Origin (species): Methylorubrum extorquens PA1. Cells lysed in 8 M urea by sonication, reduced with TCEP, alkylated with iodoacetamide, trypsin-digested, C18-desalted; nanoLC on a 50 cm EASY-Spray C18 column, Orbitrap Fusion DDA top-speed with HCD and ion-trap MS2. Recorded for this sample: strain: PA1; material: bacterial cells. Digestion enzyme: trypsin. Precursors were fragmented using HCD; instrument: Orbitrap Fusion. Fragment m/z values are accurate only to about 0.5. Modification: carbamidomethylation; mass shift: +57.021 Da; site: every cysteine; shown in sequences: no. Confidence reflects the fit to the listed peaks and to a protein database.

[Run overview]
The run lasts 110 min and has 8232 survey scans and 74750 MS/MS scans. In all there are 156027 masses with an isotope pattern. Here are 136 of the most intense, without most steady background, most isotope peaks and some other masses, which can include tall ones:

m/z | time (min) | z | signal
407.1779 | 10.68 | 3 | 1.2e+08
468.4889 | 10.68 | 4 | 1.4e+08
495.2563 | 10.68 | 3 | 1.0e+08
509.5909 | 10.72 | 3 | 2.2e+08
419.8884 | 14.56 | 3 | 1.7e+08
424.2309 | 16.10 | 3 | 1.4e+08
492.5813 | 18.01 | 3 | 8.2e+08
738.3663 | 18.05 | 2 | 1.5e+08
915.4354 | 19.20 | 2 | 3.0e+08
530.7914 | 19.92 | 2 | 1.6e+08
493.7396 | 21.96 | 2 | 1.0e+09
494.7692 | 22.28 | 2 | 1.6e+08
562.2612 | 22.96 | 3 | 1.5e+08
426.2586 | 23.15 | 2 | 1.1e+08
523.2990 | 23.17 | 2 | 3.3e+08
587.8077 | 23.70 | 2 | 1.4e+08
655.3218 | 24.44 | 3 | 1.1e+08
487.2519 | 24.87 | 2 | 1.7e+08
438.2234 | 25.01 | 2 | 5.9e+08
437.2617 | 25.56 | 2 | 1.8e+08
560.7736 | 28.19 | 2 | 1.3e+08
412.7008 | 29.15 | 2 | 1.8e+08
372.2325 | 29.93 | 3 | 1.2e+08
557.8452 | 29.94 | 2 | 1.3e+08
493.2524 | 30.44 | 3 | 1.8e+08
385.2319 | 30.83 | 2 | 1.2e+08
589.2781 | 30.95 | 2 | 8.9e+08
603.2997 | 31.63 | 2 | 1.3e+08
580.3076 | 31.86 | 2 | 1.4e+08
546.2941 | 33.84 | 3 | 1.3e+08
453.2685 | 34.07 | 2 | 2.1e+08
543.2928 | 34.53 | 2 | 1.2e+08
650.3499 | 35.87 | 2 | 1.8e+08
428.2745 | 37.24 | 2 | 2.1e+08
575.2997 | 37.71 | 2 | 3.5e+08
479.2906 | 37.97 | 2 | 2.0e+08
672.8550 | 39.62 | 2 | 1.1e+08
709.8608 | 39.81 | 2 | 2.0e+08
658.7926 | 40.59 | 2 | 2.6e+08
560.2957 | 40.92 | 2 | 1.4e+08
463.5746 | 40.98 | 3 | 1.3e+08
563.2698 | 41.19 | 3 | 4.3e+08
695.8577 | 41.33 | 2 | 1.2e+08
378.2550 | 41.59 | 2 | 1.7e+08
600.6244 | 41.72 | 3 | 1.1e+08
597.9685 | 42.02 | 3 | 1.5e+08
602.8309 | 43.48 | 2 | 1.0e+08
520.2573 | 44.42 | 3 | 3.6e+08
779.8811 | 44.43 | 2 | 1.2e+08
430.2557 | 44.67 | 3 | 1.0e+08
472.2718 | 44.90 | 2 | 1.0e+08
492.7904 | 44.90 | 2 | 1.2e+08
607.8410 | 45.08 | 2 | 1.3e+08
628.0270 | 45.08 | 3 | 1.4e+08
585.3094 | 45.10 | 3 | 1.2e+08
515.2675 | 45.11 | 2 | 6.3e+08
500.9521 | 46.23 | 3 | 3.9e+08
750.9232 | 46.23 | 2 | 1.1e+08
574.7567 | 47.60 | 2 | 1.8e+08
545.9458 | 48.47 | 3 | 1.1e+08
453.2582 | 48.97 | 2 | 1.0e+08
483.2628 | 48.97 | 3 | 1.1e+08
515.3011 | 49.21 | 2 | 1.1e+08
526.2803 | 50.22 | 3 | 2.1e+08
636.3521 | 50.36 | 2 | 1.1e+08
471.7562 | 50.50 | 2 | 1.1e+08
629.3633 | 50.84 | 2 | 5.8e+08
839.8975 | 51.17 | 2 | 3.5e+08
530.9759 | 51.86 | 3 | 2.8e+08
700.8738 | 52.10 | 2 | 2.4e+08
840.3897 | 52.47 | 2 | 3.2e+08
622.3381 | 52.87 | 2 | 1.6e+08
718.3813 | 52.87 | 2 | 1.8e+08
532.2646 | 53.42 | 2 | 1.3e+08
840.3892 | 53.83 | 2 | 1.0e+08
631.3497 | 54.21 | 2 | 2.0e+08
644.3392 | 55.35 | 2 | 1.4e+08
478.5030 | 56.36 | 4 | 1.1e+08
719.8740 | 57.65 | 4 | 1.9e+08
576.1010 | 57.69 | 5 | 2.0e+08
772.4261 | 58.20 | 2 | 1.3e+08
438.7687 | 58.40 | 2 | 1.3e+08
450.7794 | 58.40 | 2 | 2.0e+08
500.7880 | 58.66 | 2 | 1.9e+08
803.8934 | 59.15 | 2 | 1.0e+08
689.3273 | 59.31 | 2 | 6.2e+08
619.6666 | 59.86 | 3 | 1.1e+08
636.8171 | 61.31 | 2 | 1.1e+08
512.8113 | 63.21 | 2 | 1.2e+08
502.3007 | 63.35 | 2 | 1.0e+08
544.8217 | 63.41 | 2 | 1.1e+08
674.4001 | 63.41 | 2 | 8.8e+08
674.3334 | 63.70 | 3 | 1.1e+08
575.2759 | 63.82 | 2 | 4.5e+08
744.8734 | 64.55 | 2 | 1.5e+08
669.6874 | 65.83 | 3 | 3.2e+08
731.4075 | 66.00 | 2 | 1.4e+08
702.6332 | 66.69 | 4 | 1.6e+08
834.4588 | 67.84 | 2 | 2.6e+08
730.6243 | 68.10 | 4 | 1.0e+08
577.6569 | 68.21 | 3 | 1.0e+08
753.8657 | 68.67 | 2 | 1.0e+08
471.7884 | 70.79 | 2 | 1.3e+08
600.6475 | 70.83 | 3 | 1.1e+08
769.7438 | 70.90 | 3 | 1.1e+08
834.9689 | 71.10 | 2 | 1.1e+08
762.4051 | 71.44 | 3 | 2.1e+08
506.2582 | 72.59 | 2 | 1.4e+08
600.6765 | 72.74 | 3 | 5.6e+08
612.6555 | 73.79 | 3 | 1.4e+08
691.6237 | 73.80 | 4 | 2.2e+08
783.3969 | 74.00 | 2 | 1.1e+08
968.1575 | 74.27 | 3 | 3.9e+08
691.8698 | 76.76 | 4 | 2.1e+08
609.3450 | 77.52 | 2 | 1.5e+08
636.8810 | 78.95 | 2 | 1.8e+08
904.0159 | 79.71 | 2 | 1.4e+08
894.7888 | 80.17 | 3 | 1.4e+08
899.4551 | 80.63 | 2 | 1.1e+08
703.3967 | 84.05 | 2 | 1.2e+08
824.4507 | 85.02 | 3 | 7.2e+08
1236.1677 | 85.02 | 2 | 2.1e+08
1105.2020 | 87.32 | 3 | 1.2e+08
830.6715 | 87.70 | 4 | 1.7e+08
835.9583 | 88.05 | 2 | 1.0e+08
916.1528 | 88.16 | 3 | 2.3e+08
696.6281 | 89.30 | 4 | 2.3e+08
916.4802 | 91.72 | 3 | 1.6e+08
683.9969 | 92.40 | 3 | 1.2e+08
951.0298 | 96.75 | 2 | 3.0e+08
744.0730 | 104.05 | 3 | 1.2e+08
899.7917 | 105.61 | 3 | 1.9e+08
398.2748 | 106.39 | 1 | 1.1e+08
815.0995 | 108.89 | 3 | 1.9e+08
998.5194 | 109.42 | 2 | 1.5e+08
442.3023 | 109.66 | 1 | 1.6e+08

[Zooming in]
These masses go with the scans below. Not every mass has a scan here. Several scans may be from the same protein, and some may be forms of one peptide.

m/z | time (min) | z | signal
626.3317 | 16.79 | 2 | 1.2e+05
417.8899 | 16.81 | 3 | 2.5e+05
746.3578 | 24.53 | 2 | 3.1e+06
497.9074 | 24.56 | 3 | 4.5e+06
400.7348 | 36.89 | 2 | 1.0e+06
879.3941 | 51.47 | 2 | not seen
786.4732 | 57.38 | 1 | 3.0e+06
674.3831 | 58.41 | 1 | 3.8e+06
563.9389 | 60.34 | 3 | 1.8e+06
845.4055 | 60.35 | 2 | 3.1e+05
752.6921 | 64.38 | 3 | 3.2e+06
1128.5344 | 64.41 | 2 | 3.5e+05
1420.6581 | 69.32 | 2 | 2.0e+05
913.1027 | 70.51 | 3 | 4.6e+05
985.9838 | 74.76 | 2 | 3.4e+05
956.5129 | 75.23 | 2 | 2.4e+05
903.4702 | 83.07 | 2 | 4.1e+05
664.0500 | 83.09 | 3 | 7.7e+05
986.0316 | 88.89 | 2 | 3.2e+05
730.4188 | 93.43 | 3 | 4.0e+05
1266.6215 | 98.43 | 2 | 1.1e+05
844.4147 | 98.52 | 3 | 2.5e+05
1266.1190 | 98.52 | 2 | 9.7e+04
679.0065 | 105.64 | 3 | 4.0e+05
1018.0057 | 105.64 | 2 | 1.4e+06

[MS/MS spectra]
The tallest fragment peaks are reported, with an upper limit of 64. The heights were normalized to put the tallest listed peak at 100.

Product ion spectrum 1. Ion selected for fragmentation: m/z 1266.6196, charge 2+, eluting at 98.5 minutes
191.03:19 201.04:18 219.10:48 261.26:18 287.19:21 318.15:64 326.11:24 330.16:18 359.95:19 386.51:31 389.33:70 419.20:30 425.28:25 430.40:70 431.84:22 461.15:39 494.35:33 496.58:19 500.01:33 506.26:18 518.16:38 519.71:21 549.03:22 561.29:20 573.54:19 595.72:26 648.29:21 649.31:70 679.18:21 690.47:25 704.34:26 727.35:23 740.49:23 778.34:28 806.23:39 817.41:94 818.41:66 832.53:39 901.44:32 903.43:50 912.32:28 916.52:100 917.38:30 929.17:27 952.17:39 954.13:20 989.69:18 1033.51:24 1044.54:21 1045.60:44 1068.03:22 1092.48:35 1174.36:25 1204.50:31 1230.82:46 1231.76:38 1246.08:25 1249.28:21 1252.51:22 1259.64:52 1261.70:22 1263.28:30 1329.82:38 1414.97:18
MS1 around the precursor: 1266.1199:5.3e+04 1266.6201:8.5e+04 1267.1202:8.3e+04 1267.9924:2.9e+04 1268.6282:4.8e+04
Ions assigned: y4+ = 430.40 | y8+ = 817.41 | y9+ = 916.52 | y10+ = 1044.54 | y11+ = 1230.82 | y12+ = 1329.82 | b2+ = 219.10 | b3+ = 318.15 | b4+ = 389.33 | b5+ = 518.16 | b6+ = 649.31 | b7+ = 778.34 | b2-H2O+ = 201.04 | a2+ = 191.03 | y9+ M+1 = 917.38 | y11+ M+1 = 1231.76
Top candidate: SMVAEMEPDLVVWQVGTNDALAR via the M+1 peak
Estimated probability: 0.99

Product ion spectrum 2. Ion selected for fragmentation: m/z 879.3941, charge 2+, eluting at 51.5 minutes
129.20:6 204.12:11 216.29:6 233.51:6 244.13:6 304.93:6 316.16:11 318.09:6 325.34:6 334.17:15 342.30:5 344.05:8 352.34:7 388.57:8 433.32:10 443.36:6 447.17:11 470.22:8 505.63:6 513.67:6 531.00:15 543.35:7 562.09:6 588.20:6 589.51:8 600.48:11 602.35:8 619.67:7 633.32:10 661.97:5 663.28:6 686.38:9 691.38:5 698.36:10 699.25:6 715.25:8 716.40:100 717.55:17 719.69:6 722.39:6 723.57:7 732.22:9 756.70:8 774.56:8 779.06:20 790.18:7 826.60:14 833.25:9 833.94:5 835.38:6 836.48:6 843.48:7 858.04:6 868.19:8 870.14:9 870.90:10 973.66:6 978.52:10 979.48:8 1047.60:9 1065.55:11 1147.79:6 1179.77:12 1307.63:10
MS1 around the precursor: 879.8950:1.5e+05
Ions assigned: y2+ = 204.12 | y4+ = 447.17 | y7+ = 716.40 | y9+ = 1065.55 | y11+ = 1307.63 | b3+ = 352.34 | y1-H2O+ = 129.20 | y3-NH3+ = 316.16 | y6-NH3+ = 602.35 | y7-H2O+ = 698.36 | y9-H2O+ = 1047.60 | b3-H2O+ = 334.17 | b4-H2O+ = 433.32 | y7-H2O+ M+1 = 699.25 | y7+ M+1 = 717.55
Top candidate: YSTVQNWYPGDNEGK
Estimated probability: 0.99

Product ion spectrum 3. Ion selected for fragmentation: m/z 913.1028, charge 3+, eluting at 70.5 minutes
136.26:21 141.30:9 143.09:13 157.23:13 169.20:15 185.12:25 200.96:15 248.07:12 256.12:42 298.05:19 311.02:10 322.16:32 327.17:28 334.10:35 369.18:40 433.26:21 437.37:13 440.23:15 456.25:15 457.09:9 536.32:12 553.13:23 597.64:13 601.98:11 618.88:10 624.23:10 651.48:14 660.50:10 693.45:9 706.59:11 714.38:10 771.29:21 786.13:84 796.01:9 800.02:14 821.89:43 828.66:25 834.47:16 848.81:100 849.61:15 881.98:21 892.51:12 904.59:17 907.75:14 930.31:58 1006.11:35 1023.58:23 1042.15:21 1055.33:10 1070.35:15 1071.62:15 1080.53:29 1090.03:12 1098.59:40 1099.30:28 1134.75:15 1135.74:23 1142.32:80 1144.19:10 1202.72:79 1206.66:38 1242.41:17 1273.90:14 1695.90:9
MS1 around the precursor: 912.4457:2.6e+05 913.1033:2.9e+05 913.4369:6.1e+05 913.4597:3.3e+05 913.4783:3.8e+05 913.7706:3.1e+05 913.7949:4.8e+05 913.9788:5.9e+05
Ions assigned: y2+ = 248.07 | y15++ = 800.02 | y16+ = 1695.90 | y16++ = 848.81 | y17++ = 930.31 | y20++ = 1144.19 | b6+ = 693.45 | b3-H2O+ = 334.10 | b4-H2O+ = 433.26 | y6+ or y14++ = 771.29
Top candidate: YSTVQNWYPGDNEGKGGIYNFVTK
Estimated probability: 0.90

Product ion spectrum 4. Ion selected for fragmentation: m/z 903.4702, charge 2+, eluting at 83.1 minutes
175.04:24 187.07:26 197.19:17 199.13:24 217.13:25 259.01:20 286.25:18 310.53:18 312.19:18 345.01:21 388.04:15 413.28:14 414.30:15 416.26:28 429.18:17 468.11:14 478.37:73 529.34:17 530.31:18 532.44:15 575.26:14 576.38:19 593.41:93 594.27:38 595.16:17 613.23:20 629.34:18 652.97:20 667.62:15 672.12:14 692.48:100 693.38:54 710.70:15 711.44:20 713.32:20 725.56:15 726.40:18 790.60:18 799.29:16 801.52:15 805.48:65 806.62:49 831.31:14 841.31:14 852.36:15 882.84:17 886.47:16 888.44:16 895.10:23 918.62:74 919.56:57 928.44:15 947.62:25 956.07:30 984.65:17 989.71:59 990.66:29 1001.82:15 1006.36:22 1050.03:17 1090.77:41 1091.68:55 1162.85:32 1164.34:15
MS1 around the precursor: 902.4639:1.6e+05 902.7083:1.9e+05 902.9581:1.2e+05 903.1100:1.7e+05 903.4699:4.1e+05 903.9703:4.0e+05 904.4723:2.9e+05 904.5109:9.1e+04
Ions assigned: y4+ = 478.37 | y5+ = 593.41 | y6+ = 692.48 | y7+ = 805.48 | y8+ = 918.62 | y9+ = 989.71 | y10+ = 1090.77 | y13++ = 710.70 | b9+ = 888.44 | y5-NH3+ = 576.38 | y5+ M+1 = 594.27 | y6+ M+1 = 693.38 | y9+ M+1 = 990.66
Top candidate: GLSEEEATALIVN[+0.9840]GFVR
Estimated probability: 0.99

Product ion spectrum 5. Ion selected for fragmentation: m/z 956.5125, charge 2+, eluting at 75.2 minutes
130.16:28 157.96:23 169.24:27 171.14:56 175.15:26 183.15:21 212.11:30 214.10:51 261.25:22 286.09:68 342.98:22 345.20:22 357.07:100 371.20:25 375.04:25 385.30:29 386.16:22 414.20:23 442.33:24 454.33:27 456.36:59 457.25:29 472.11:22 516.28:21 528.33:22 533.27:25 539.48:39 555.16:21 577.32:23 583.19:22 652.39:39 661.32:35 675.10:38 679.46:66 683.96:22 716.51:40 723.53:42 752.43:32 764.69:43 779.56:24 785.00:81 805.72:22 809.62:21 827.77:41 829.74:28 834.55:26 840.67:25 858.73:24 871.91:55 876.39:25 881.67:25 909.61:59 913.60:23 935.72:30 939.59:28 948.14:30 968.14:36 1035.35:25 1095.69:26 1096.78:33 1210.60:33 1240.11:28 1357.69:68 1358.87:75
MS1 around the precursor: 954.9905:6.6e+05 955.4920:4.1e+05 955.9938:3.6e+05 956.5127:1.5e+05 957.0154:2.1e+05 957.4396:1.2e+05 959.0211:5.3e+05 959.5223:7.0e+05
Ions assigned: y5+ = 652.39 | y6+ = 723.53 | y8+ = 909.61 | y10+ = 1095.69 | y11+ = 1210.60 | y12+ = 1357.69 | y12++ = 679.46 | y14++ = 764.69 | y16++ = 871.91 | b2+ = 171.14 | b4+ = 385.30 | b5+ = 456.36 | b6+ = 555.16 | y1-NH3+ = 130.16 | y4-H2O+ = 533.27
Top candidate: VAVDAVFDSVSVATTFRK
Estimated probability: 0.98

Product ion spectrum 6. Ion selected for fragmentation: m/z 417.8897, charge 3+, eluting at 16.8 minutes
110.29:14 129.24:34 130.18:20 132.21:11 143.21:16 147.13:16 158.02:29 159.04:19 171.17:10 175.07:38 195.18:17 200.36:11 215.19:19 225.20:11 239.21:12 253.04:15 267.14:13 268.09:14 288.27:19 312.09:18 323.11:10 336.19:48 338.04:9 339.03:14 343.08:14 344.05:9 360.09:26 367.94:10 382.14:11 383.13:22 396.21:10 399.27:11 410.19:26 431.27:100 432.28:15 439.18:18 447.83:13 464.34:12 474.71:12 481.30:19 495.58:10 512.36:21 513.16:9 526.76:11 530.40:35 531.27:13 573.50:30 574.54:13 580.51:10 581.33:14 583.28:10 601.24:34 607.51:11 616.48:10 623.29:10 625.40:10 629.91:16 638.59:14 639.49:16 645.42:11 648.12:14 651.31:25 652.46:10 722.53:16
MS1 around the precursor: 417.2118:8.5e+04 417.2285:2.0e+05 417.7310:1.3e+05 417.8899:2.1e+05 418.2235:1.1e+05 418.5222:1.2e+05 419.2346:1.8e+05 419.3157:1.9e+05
Ions assigned: y1+ = 175.07 | y3+ = 360.09 | y4+ = 431.27 | y5+ = 530.40 | y6+ = 601.24 | b2+ = 225.20 | b3+ = 339.03 | b4+ = 410.19 | b7+ = 651.31 | y4+ M+1 = 432.28 | y5+ M+1 = 531.27 | b7+ M+1 = 652.46
Top candidate: SHNAVAAAVAQGR
Estimated probability: 0.99

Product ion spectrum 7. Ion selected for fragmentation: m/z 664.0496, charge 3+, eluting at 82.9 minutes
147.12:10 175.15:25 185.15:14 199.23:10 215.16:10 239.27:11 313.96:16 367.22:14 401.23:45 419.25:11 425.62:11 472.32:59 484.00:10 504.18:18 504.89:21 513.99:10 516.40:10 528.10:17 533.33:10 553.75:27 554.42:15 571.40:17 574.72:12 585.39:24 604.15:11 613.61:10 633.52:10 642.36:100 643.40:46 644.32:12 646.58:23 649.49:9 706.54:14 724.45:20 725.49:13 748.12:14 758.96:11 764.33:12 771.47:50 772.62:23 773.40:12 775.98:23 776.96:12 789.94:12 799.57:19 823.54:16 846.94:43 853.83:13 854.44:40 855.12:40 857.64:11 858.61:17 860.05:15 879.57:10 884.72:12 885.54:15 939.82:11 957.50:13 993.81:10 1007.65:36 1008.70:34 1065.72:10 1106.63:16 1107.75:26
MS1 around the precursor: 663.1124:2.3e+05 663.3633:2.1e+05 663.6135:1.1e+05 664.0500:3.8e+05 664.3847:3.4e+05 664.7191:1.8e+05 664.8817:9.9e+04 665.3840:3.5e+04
Ions assigned: y1+ = 175.15 | y3+ = 401.23 | y4+ = 472.32 | y5+ = 585.39 | y6+ = 642.36 | y7+ = 771.47 | y15++ = 854.44 | b9+ = 1007.65 | b10+ = 1106.63 | y6+ M+1 = 643.40 | y7+ M+1 = 772.62
Top candidate: LGIPLREVEVLEGIAPER
Estimated probability: 0.99

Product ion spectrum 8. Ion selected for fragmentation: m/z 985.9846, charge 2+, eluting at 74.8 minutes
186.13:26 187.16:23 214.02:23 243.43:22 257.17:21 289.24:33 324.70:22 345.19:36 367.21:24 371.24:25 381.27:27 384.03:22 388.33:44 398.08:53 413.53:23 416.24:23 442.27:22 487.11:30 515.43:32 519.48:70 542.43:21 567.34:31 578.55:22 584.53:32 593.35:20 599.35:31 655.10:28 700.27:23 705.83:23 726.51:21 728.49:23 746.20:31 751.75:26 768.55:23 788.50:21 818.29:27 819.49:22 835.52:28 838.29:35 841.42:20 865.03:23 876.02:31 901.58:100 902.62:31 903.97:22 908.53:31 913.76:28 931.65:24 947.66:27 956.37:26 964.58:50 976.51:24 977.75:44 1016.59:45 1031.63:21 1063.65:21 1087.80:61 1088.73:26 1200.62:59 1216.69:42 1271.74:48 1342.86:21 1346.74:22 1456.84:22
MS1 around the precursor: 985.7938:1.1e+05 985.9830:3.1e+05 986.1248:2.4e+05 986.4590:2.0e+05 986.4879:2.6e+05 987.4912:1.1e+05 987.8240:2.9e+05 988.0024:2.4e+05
Ions assigned: y2+ = 289.24 | y3+ = 388.33 | y4+ = 519.48 | y8+ = 901.58 | y9+ = 1016.59 | y10+ = 1087.80 | y11+ = 1200.62 | y12+ = 1271.74 | y13+ = 1342.86 | y14+ = 1456.84 | b4+ = 345.19 | b5+ = 416.24 | b6+ = 515.43 | y3-NH3+ = 371.24 | y8+ M+1 = 902.62 | y10+ M+1 = 1088.73
Top candidate: SAADAVNAALADPDAVMVNR
Estimated probability: 0.99

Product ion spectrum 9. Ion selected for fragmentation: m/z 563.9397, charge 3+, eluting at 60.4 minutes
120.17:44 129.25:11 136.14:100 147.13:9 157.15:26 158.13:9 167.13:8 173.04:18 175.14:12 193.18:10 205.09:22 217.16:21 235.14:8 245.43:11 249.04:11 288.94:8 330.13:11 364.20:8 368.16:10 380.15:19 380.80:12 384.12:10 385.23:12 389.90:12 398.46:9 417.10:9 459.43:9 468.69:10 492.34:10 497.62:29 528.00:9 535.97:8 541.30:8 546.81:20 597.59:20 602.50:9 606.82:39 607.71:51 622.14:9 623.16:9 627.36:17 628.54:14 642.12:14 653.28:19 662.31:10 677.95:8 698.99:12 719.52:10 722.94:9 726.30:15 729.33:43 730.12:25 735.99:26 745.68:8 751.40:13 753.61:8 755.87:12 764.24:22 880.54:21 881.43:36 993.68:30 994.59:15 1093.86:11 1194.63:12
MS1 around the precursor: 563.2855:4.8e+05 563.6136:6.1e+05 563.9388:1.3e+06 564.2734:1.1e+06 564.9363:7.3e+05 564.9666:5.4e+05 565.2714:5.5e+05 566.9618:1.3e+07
Ions assigned: y1+ = 147.13 | y6+ = 751.40 | y7+ = 880.54 | y8+ = 993.68 | y8++ = 497.62 | y9++ = 546.81 | y10++ = 597.59 | y11++ = 662.31 | y13++ = 764.24 | b3+ = 368.16 | b9++ = 535.97 | y1-H2O+ = 129.25 | y5-H2O+ = 602.50 | b12-H2O++ = 698.99 | a2+ = 193.18 | imm. F = 120.17 | imm. Y = 136.14 | y8+ M+1 = 994.59
Top candidate: YGFETVIEMEKSEK
Estimated probability: 0.99

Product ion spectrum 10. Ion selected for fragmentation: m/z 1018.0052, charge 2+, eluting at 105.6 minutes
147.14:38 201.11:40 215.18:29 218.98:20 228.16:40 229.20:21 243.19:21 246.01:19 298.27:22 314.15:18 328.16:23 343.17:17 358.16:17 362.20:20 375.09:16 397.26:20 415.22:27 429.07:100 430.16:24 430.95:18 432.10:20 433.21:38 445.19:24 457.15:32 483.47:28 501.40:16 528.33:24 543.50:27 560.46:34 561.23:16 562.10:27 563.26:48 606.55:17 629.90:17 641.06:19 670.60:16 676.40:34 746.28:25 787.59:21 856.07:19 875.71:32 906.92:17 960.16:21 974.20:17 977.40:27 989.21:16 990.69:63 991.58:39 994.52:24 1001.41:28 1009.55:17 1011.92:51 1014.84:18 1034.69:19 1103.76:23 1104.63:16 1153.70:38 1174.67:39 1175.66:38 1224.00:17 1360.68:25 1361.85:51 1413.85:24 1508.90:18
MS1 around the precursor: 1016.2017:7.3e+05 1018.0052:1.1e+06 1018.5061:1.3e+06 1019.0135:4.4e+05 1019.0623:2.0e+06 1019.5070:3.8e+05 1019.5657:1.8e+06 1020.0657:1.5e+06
Ions assigned: y1+ = 147.14 | y2+ = 246.01 | y3+ = 432.10 | y4+ = 560.46 | y6+ = 746.28 | y7+ = 875.71 | y8+ = 990.69 | y9+ = 1103.76 | y10+ = 1174.67 | y12+ = 1360.68 | b2+ = 215.18 | b3+ = 328.16 | b4+ = 457.15 | b5+ = 528.33 | y2-H2O+ = 228.16 | y3-NH3+ = 415.22 | y9-H2O++ or y4-NH3+ = 543.50 | y8+ M+1 = 991.58 | y9+ M+1 = 1104.63
Top candidate: VDIEAFGEALDESVQWVK
Estimated probability: 0.99

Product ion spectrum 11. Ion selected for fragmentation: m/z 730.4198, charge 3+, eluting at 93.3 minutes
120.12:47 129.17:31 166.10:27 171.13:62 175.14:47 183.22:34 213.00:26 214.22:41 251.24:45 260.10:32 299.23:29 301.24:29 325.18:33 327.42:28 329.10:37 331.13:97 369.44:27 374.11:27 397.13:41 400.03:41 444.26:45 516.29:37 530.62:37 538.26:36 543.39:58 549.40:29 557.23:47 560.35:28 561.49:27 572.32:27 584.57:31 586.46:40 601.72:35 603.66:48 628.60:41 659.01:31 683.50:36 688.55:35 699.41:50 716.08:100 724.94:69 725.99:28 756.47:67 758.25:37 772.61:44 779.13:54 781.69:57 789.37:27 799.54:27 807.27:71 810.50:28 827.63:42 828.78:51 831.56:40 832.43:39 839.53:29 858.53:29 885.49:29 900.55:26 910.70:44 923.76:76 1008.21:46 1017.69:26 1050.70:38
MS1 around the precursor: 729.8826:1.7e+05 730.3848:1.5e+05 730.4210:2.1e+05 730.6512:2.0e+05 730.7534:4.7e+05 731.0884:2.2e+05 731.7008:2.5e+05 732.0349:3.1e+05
Ions assigned: y1+ = 175.14 | y2+ = 331.13 | y2++ = 166.10 | y4+ = 557.23 | b2+ = 214.22 | b3+ = 327.42 | b9+ = 1050.70 | b14++ = 781.69 | b18++ = 1008.21 | a1+ = 129.17 | a3+ = 299.23
Top candidate: [+43.0058]-LGIPLREVEVLEGIAPERR
Estimated probability: 0.80
Could also be: anything else [0.20]

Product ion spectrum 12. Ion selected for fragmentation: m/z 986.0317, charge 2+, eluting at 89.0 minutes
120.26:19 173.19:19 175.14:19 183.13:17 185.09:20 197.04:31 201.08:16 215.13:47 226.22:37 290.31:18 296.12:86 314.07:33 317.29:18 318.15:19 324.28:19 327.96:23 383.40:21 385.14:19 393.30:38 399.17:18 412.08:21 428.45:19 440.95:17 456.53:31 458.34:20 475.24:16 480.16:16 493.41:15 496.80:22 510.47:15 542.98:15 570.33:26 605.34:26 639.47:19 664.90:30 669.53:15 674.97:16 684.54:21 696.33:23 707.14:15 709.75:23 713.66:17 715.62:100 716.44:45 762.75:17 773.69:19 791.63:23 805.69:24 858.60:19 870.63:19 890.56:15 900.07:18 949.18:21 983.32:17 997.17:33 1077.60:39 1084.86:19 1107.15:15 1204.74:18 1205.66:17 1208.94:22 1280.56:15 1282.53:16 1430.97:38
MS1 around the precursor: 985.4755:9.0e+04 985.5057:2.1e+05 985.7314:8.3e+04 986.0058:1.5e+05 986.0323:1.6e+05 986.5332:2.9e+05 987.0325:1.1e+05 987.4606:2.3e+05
Ions assigned: y1+ = 175.14 | y3+ = 393.30 | y5+ = 605.34 | y7+ = 791.63 | y8+ = 890.56 | y11+ = 1204.74 | y13++ = 715.62 | b2+ = 215.13 | b3+ = 314.07 | b6+ = 639.47 | y4-NH3+ = 475.24 | b2-H2O+ = 197.04 | b3-H2O+ = 296.12 | a4+ = 399.17 | imm. F = 120.26 | y11+ M+1 = 1205.66
Top candidate: LTVIDPQGEQVADLVAFR
Estimated probability: 0.99

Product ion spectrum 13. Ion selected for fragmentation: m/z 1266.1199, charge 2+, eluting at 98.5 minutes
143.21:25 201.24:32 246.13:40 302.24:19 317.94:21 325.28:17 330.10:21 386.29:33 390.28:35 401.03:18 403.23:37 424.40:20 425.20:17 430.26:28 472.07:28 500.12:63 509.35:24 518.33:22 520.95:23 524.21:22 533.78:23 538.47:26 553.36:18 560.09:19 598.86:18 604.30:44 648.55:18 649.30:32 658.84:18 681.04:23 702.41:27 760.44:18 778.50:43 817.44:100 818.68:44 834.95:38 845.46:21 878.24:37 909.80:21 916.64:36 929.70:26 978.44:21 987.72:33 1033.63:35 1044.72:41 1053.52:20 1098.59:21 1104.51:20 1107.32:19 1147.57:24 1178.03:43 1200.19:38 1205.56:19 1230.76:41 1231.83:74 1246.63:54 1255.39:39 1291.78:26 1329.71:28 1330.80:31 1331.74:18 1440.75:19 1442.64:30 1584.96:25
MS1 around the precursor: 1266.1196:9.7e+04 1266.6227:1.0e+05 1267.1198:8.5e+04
Ions assigned: y2+ = 246.13 | y4+ = 430.26 | y8+ = 817.44 | y9+ = 916.64 | y10+ = 1044.72 | y11+ = 1230.76 | y12+ = 1329.71 | b5+ = 518.33 | b6+ = 649.30 | b7+ = 778.50 | b2-H2O+ = 201.24 | y7+ or b7-H2O+ = 760.44
Top candidate: SMVAEMEPDLVVWQVGTNDALAR
Estimated probability: 0.99

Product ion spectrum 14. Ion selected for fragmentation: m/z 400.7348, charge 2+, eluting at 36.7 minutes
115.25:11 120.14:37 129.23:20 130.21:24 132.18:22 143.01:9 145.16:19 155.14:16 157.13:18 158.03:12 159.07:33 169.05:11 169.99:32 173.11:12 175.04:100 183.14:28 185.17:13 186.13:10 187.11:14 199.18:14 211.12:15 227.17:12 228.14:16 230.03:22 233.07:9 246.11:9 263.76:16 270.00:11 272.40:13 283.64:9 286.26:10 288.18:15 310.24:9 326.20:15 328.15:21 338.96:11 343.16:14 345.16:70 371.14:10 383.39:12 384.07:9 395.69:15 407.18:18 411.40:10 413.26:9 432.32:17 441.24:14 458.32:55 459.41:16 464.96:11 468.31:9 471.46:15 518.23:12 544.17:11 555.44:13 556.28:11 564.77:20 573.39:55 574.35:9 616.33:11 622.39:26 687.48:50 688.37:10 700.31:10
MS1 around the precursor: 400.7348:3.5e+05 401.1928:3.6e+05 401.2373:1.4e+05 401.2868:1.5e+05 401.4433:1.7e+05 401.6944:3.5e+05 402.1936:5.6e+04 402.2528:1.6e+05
Ions assigned: y1+ = 175.04 | y2+ = 288.18 | y3+ = 345.16 | y4+ = 458.32 | y5+ = 573.39 | y6+ = 687.48 | b2+ = 228.14 | b3+ = 343.16 | y1-H2O+ = 157.13 | b2-NH3+ = 211.12 | b3-NH3+ = 326.20 | y4+ M+1 = 459.41 | y5+ M+1 = 574.35 | y6+ M+1 = 688.37
Top candidate: LNDLGLR
Estimated probability: 0.99

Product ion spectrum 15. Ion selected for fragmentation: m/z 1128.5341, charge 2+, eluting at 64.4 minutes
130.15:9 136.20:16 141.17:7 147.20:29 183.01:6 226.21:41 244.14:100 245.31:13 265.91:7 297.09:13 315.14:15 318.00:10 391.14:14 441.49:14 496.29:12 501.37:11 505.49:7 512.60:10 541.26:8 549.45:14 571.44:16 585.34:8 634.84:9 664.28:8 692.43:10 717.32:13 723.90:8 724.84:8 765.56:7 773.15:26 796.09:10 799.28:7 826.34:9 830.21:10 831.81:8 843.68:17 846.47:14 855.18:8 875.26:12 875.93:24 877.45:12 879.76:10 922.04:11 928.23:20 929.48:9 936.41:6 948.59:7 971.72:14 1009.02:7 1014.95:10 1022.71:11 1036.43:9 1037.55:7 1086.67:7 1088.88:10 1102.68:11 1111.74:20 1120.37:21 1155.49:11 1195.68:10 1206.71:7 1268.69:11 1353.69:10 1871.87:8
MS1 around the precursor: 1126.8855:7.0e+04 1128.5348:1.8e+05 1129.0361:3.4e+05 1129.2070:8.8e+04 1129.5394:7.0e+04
Ions assigned: y1+ = 147.20 | y2+ = 244.14 | y3+ = 315.14 | y5+ = 549.45 | y9+ = 1102.68 | y16++ = 1014.95 | b7+ = 877.45 | b10+ = 1268.69 | b10++ = 634.84 | b12++ = 773.15 | y1-NH3+ = 130.15 | y2-H2O+ = 226.21 | y3-H2O+ = 297.09 | a11+ = 1353.69 | y7+ or y14++ = 875.26 | b15++ or y8-NH3+ = 971.72 | imm. Y = 136.20
Top candidate: VEYDRVDYNNIYYYAAPK
Estimated probability: 0.99

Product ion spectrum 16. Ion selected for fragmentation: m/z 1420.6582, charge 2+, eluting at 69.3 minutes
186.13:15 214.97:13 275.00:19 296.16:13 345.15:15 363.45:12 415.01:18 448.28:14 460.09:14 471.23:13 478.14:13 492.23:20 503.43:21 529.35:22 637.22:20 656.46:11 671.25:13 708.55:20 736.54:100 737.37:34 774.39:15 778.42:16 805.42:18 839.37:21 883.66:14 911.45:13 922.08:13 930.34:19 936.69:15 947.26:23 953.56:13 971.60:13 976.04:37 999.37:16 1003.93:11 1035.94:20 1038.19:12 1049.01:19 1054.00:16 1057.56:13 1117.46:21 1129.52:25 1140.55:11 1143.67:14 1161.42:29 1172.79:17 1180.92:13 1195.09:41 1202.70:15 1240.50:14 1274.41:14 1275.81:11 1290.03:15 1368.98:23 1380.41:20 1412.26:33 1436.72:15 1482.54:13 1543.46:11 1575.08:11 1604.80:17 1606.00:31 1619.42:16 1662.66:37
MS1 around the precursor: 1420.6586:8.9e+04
Ions assigned: y6+ = 736.54 | y8+ = 936.69 | y14+ = 1604.80 | b5+ = 637.22 | b7+ = 839.37 | b4-NH3+ = 460.09 | b10-NH3+ = 1161.42 | b3-H2O+ or y3-H2O+ = 345.15 | y3+ or b3+ = 363.45 | y6+ M+1 = 737.37
Top candidate: NFTNCDSLLIGDQCGAHTVPYIESK via the M+1 peak
Estimated probability: 0.40
Could also be: anything else [0.60]

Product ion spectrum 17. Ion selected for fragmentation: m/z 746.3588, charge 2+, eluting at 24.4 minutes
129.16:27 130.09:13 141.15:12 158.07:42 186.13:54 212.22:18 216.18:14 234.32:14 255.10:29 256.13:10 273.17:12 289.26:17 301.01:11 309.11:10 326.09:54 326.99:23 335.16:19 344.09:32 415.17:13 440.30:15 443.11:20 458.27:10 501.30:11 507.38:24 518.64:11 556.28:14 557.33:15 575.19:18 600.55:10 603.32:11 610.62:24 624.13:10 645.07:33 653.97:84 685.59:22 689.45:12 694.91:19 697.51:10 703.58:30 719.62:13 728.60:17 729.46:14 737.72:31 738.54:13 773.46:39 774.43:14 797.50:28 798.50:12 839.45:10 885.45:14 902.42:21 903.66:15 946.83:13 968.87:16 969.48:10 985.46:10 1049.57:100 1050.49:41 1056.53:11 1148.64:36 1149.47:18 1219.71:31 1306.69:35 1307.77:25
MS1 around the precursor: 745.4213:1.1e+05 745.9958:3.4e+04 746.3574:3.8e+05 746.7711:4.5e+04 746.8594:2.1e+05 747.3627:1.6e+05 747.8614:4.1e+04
Ions assigned: y2+ = 234.32 | y3+ = 335.16 | y5+ = 507.38 | y7+ = 773.46 | y8+ = 902.42 | y9+ = 1049.57 | y10+ = 1148.64 | y11+ = 1219.71 | y11++ = 610.62 | y12+ = 1306.69 | y12++ = 653.97 | y13++ = 689.45 | b2+ = 186.13 | b3+ = 273.17 | b4+ = 344.09 | b9+ = 985.46 | b10+ = 1056.53 | y1-H2O+ = 129.16 | y2-H2O+ = 216.18 | y8-NH3+ = 885.45 | y12-H2O++ = 645.07 | b3-H2O+ = 255.10 | b4-H2O+ = 326.09 | b8-NH3+ = 839.45 | a2+ = 158.07 | a5+ = 415.17 | prec-H2O++ = 737.72 | y7+ M+1 = 774.43 | y9+ M+1 = 1050.49 | y10+ M+1 = 1149.47 | y12+ M+1 = 1307.77
Top candidate: NASAVFEHEATTSK
Estimated probability: 0.99

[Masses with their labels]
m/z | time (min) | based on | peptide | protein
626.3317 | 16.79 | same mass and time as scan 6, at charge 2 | SHNAVAAAVAQGR | Molybdopterin molybdenumtransferase (A0A2N9AQF9)
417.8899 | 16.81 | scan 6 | SHNAVAAAVAQGR | Molybdopterin molybdenumtransferase (A0A2N9AQF9)
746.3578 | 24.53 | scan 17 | NASAVFEHEATTSK | sufB
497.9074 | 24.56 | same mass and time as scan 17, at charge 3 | NASAVFEHEATTSK | sufB
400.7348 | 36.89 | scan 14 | LNDLGLR | Lipolytic protein g-d-s-l family (A0A1S1P6G7)
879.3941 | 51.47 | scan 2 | YSTVQNWYPGDNEGK | sufB
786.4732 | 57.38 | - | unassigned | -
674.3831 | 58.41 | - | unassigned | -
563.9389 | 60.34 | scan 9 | YGFETVIEMEKSEK | sufB
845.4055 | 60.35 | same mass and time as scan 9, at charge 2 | YGFETVIEMEKSEK | sufB
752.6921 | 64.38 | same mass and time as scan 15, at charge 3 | VEYDRVDYNNIYYYAAPK | sufB
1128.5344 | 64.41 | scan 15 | VEYDRVDYNNIYYYAAPK | sufB
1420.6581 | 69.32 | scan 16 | NFTNCDSLLIGDQCGAHTVPYIESK via the M+1 peak (only a guess) | sufB, if the peptide is right
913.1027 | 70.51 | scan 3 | YSTVQNWYPGDNEGKGGIYNFVTK | sufB
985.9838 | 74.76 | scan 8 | SAADAVNAALADPDAVMVNR | Molybdopterin molybdenumtransferase (A0A2N9AQF9)
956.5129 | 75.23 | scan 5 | VAVDAVFDSVSVATTFRK | sufB
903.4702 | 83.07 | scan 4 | GLSEEEATALIVN[+0.9840]GFVR | sufB
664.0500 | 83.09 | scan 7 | LGIPLREVEVLEGIAPER | sufB
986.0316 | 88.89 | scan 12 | LTVIDPQGEQVADLVAFR | Urea carboxylase-associated family protein (A0A2N9ARR7)
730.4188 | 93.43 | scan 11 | [+43.0058]-LGIPLREVEVLEGIAPERR (uncertain) | sufB, if the peptide is right
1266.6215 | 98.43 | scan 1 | SMVAEMEPDLVVWQVGTNDALAR via the M+1 peak | Lipolytic protein g-d-s-l family (A0A1S1P6G7)
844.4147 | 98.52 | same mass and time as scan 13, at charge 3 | SMVAEMEPDLVVWQVGTNDALAR | Lipolytic protein g-d-s-l family (A0A1S1P6G7)
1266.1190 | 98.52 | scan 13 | SMVAEMEPDLVVWQVGTNDALAR | Lipolytic protein g-d-s-l family (A0A1S1P6G7)
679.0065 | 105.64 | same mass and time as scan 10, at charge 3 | VDIEAFGEALDESVQWVK | Lipolytic protein g-d-s-l family (A0A1S1P6G7)
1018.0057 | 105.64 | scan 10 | VDIEAFGEALDESVQWVK | Lipolytic protein g-d-s-l family (A0A1S1P6G7)

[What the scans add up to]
- Scans 1, 10, 13 and 14: 3 peptides of Lipolytic protein g-d-s-l family (BK022_18645, A0A1S1P6G7, Methylorubrum extorquens). These scans cover residues 143-183 and 251-257 of its 327 residues.
- Scans 2, 3, 4, 5, 7, 9, 15 and 17: 8 peptides of Fe-S cluster assembly protein SufB (sufB, A0AAX3WCG5, Methylorubrum extorquens). These scans cover residues 21-34, 76-93, 114-131, 133-150, 274-297, 420-433 and 446-462 of its 489 residues. Scans 11 and 16 may belong here too.
- Scans 6 and 8: 2 peptides of Molybdopterin molybdenumtransferase (TK0001_2937, A0A2N9AQF9, Methylorubrum extorquens). These scans cover residues 531-550 and 578-590 of its 658 residues.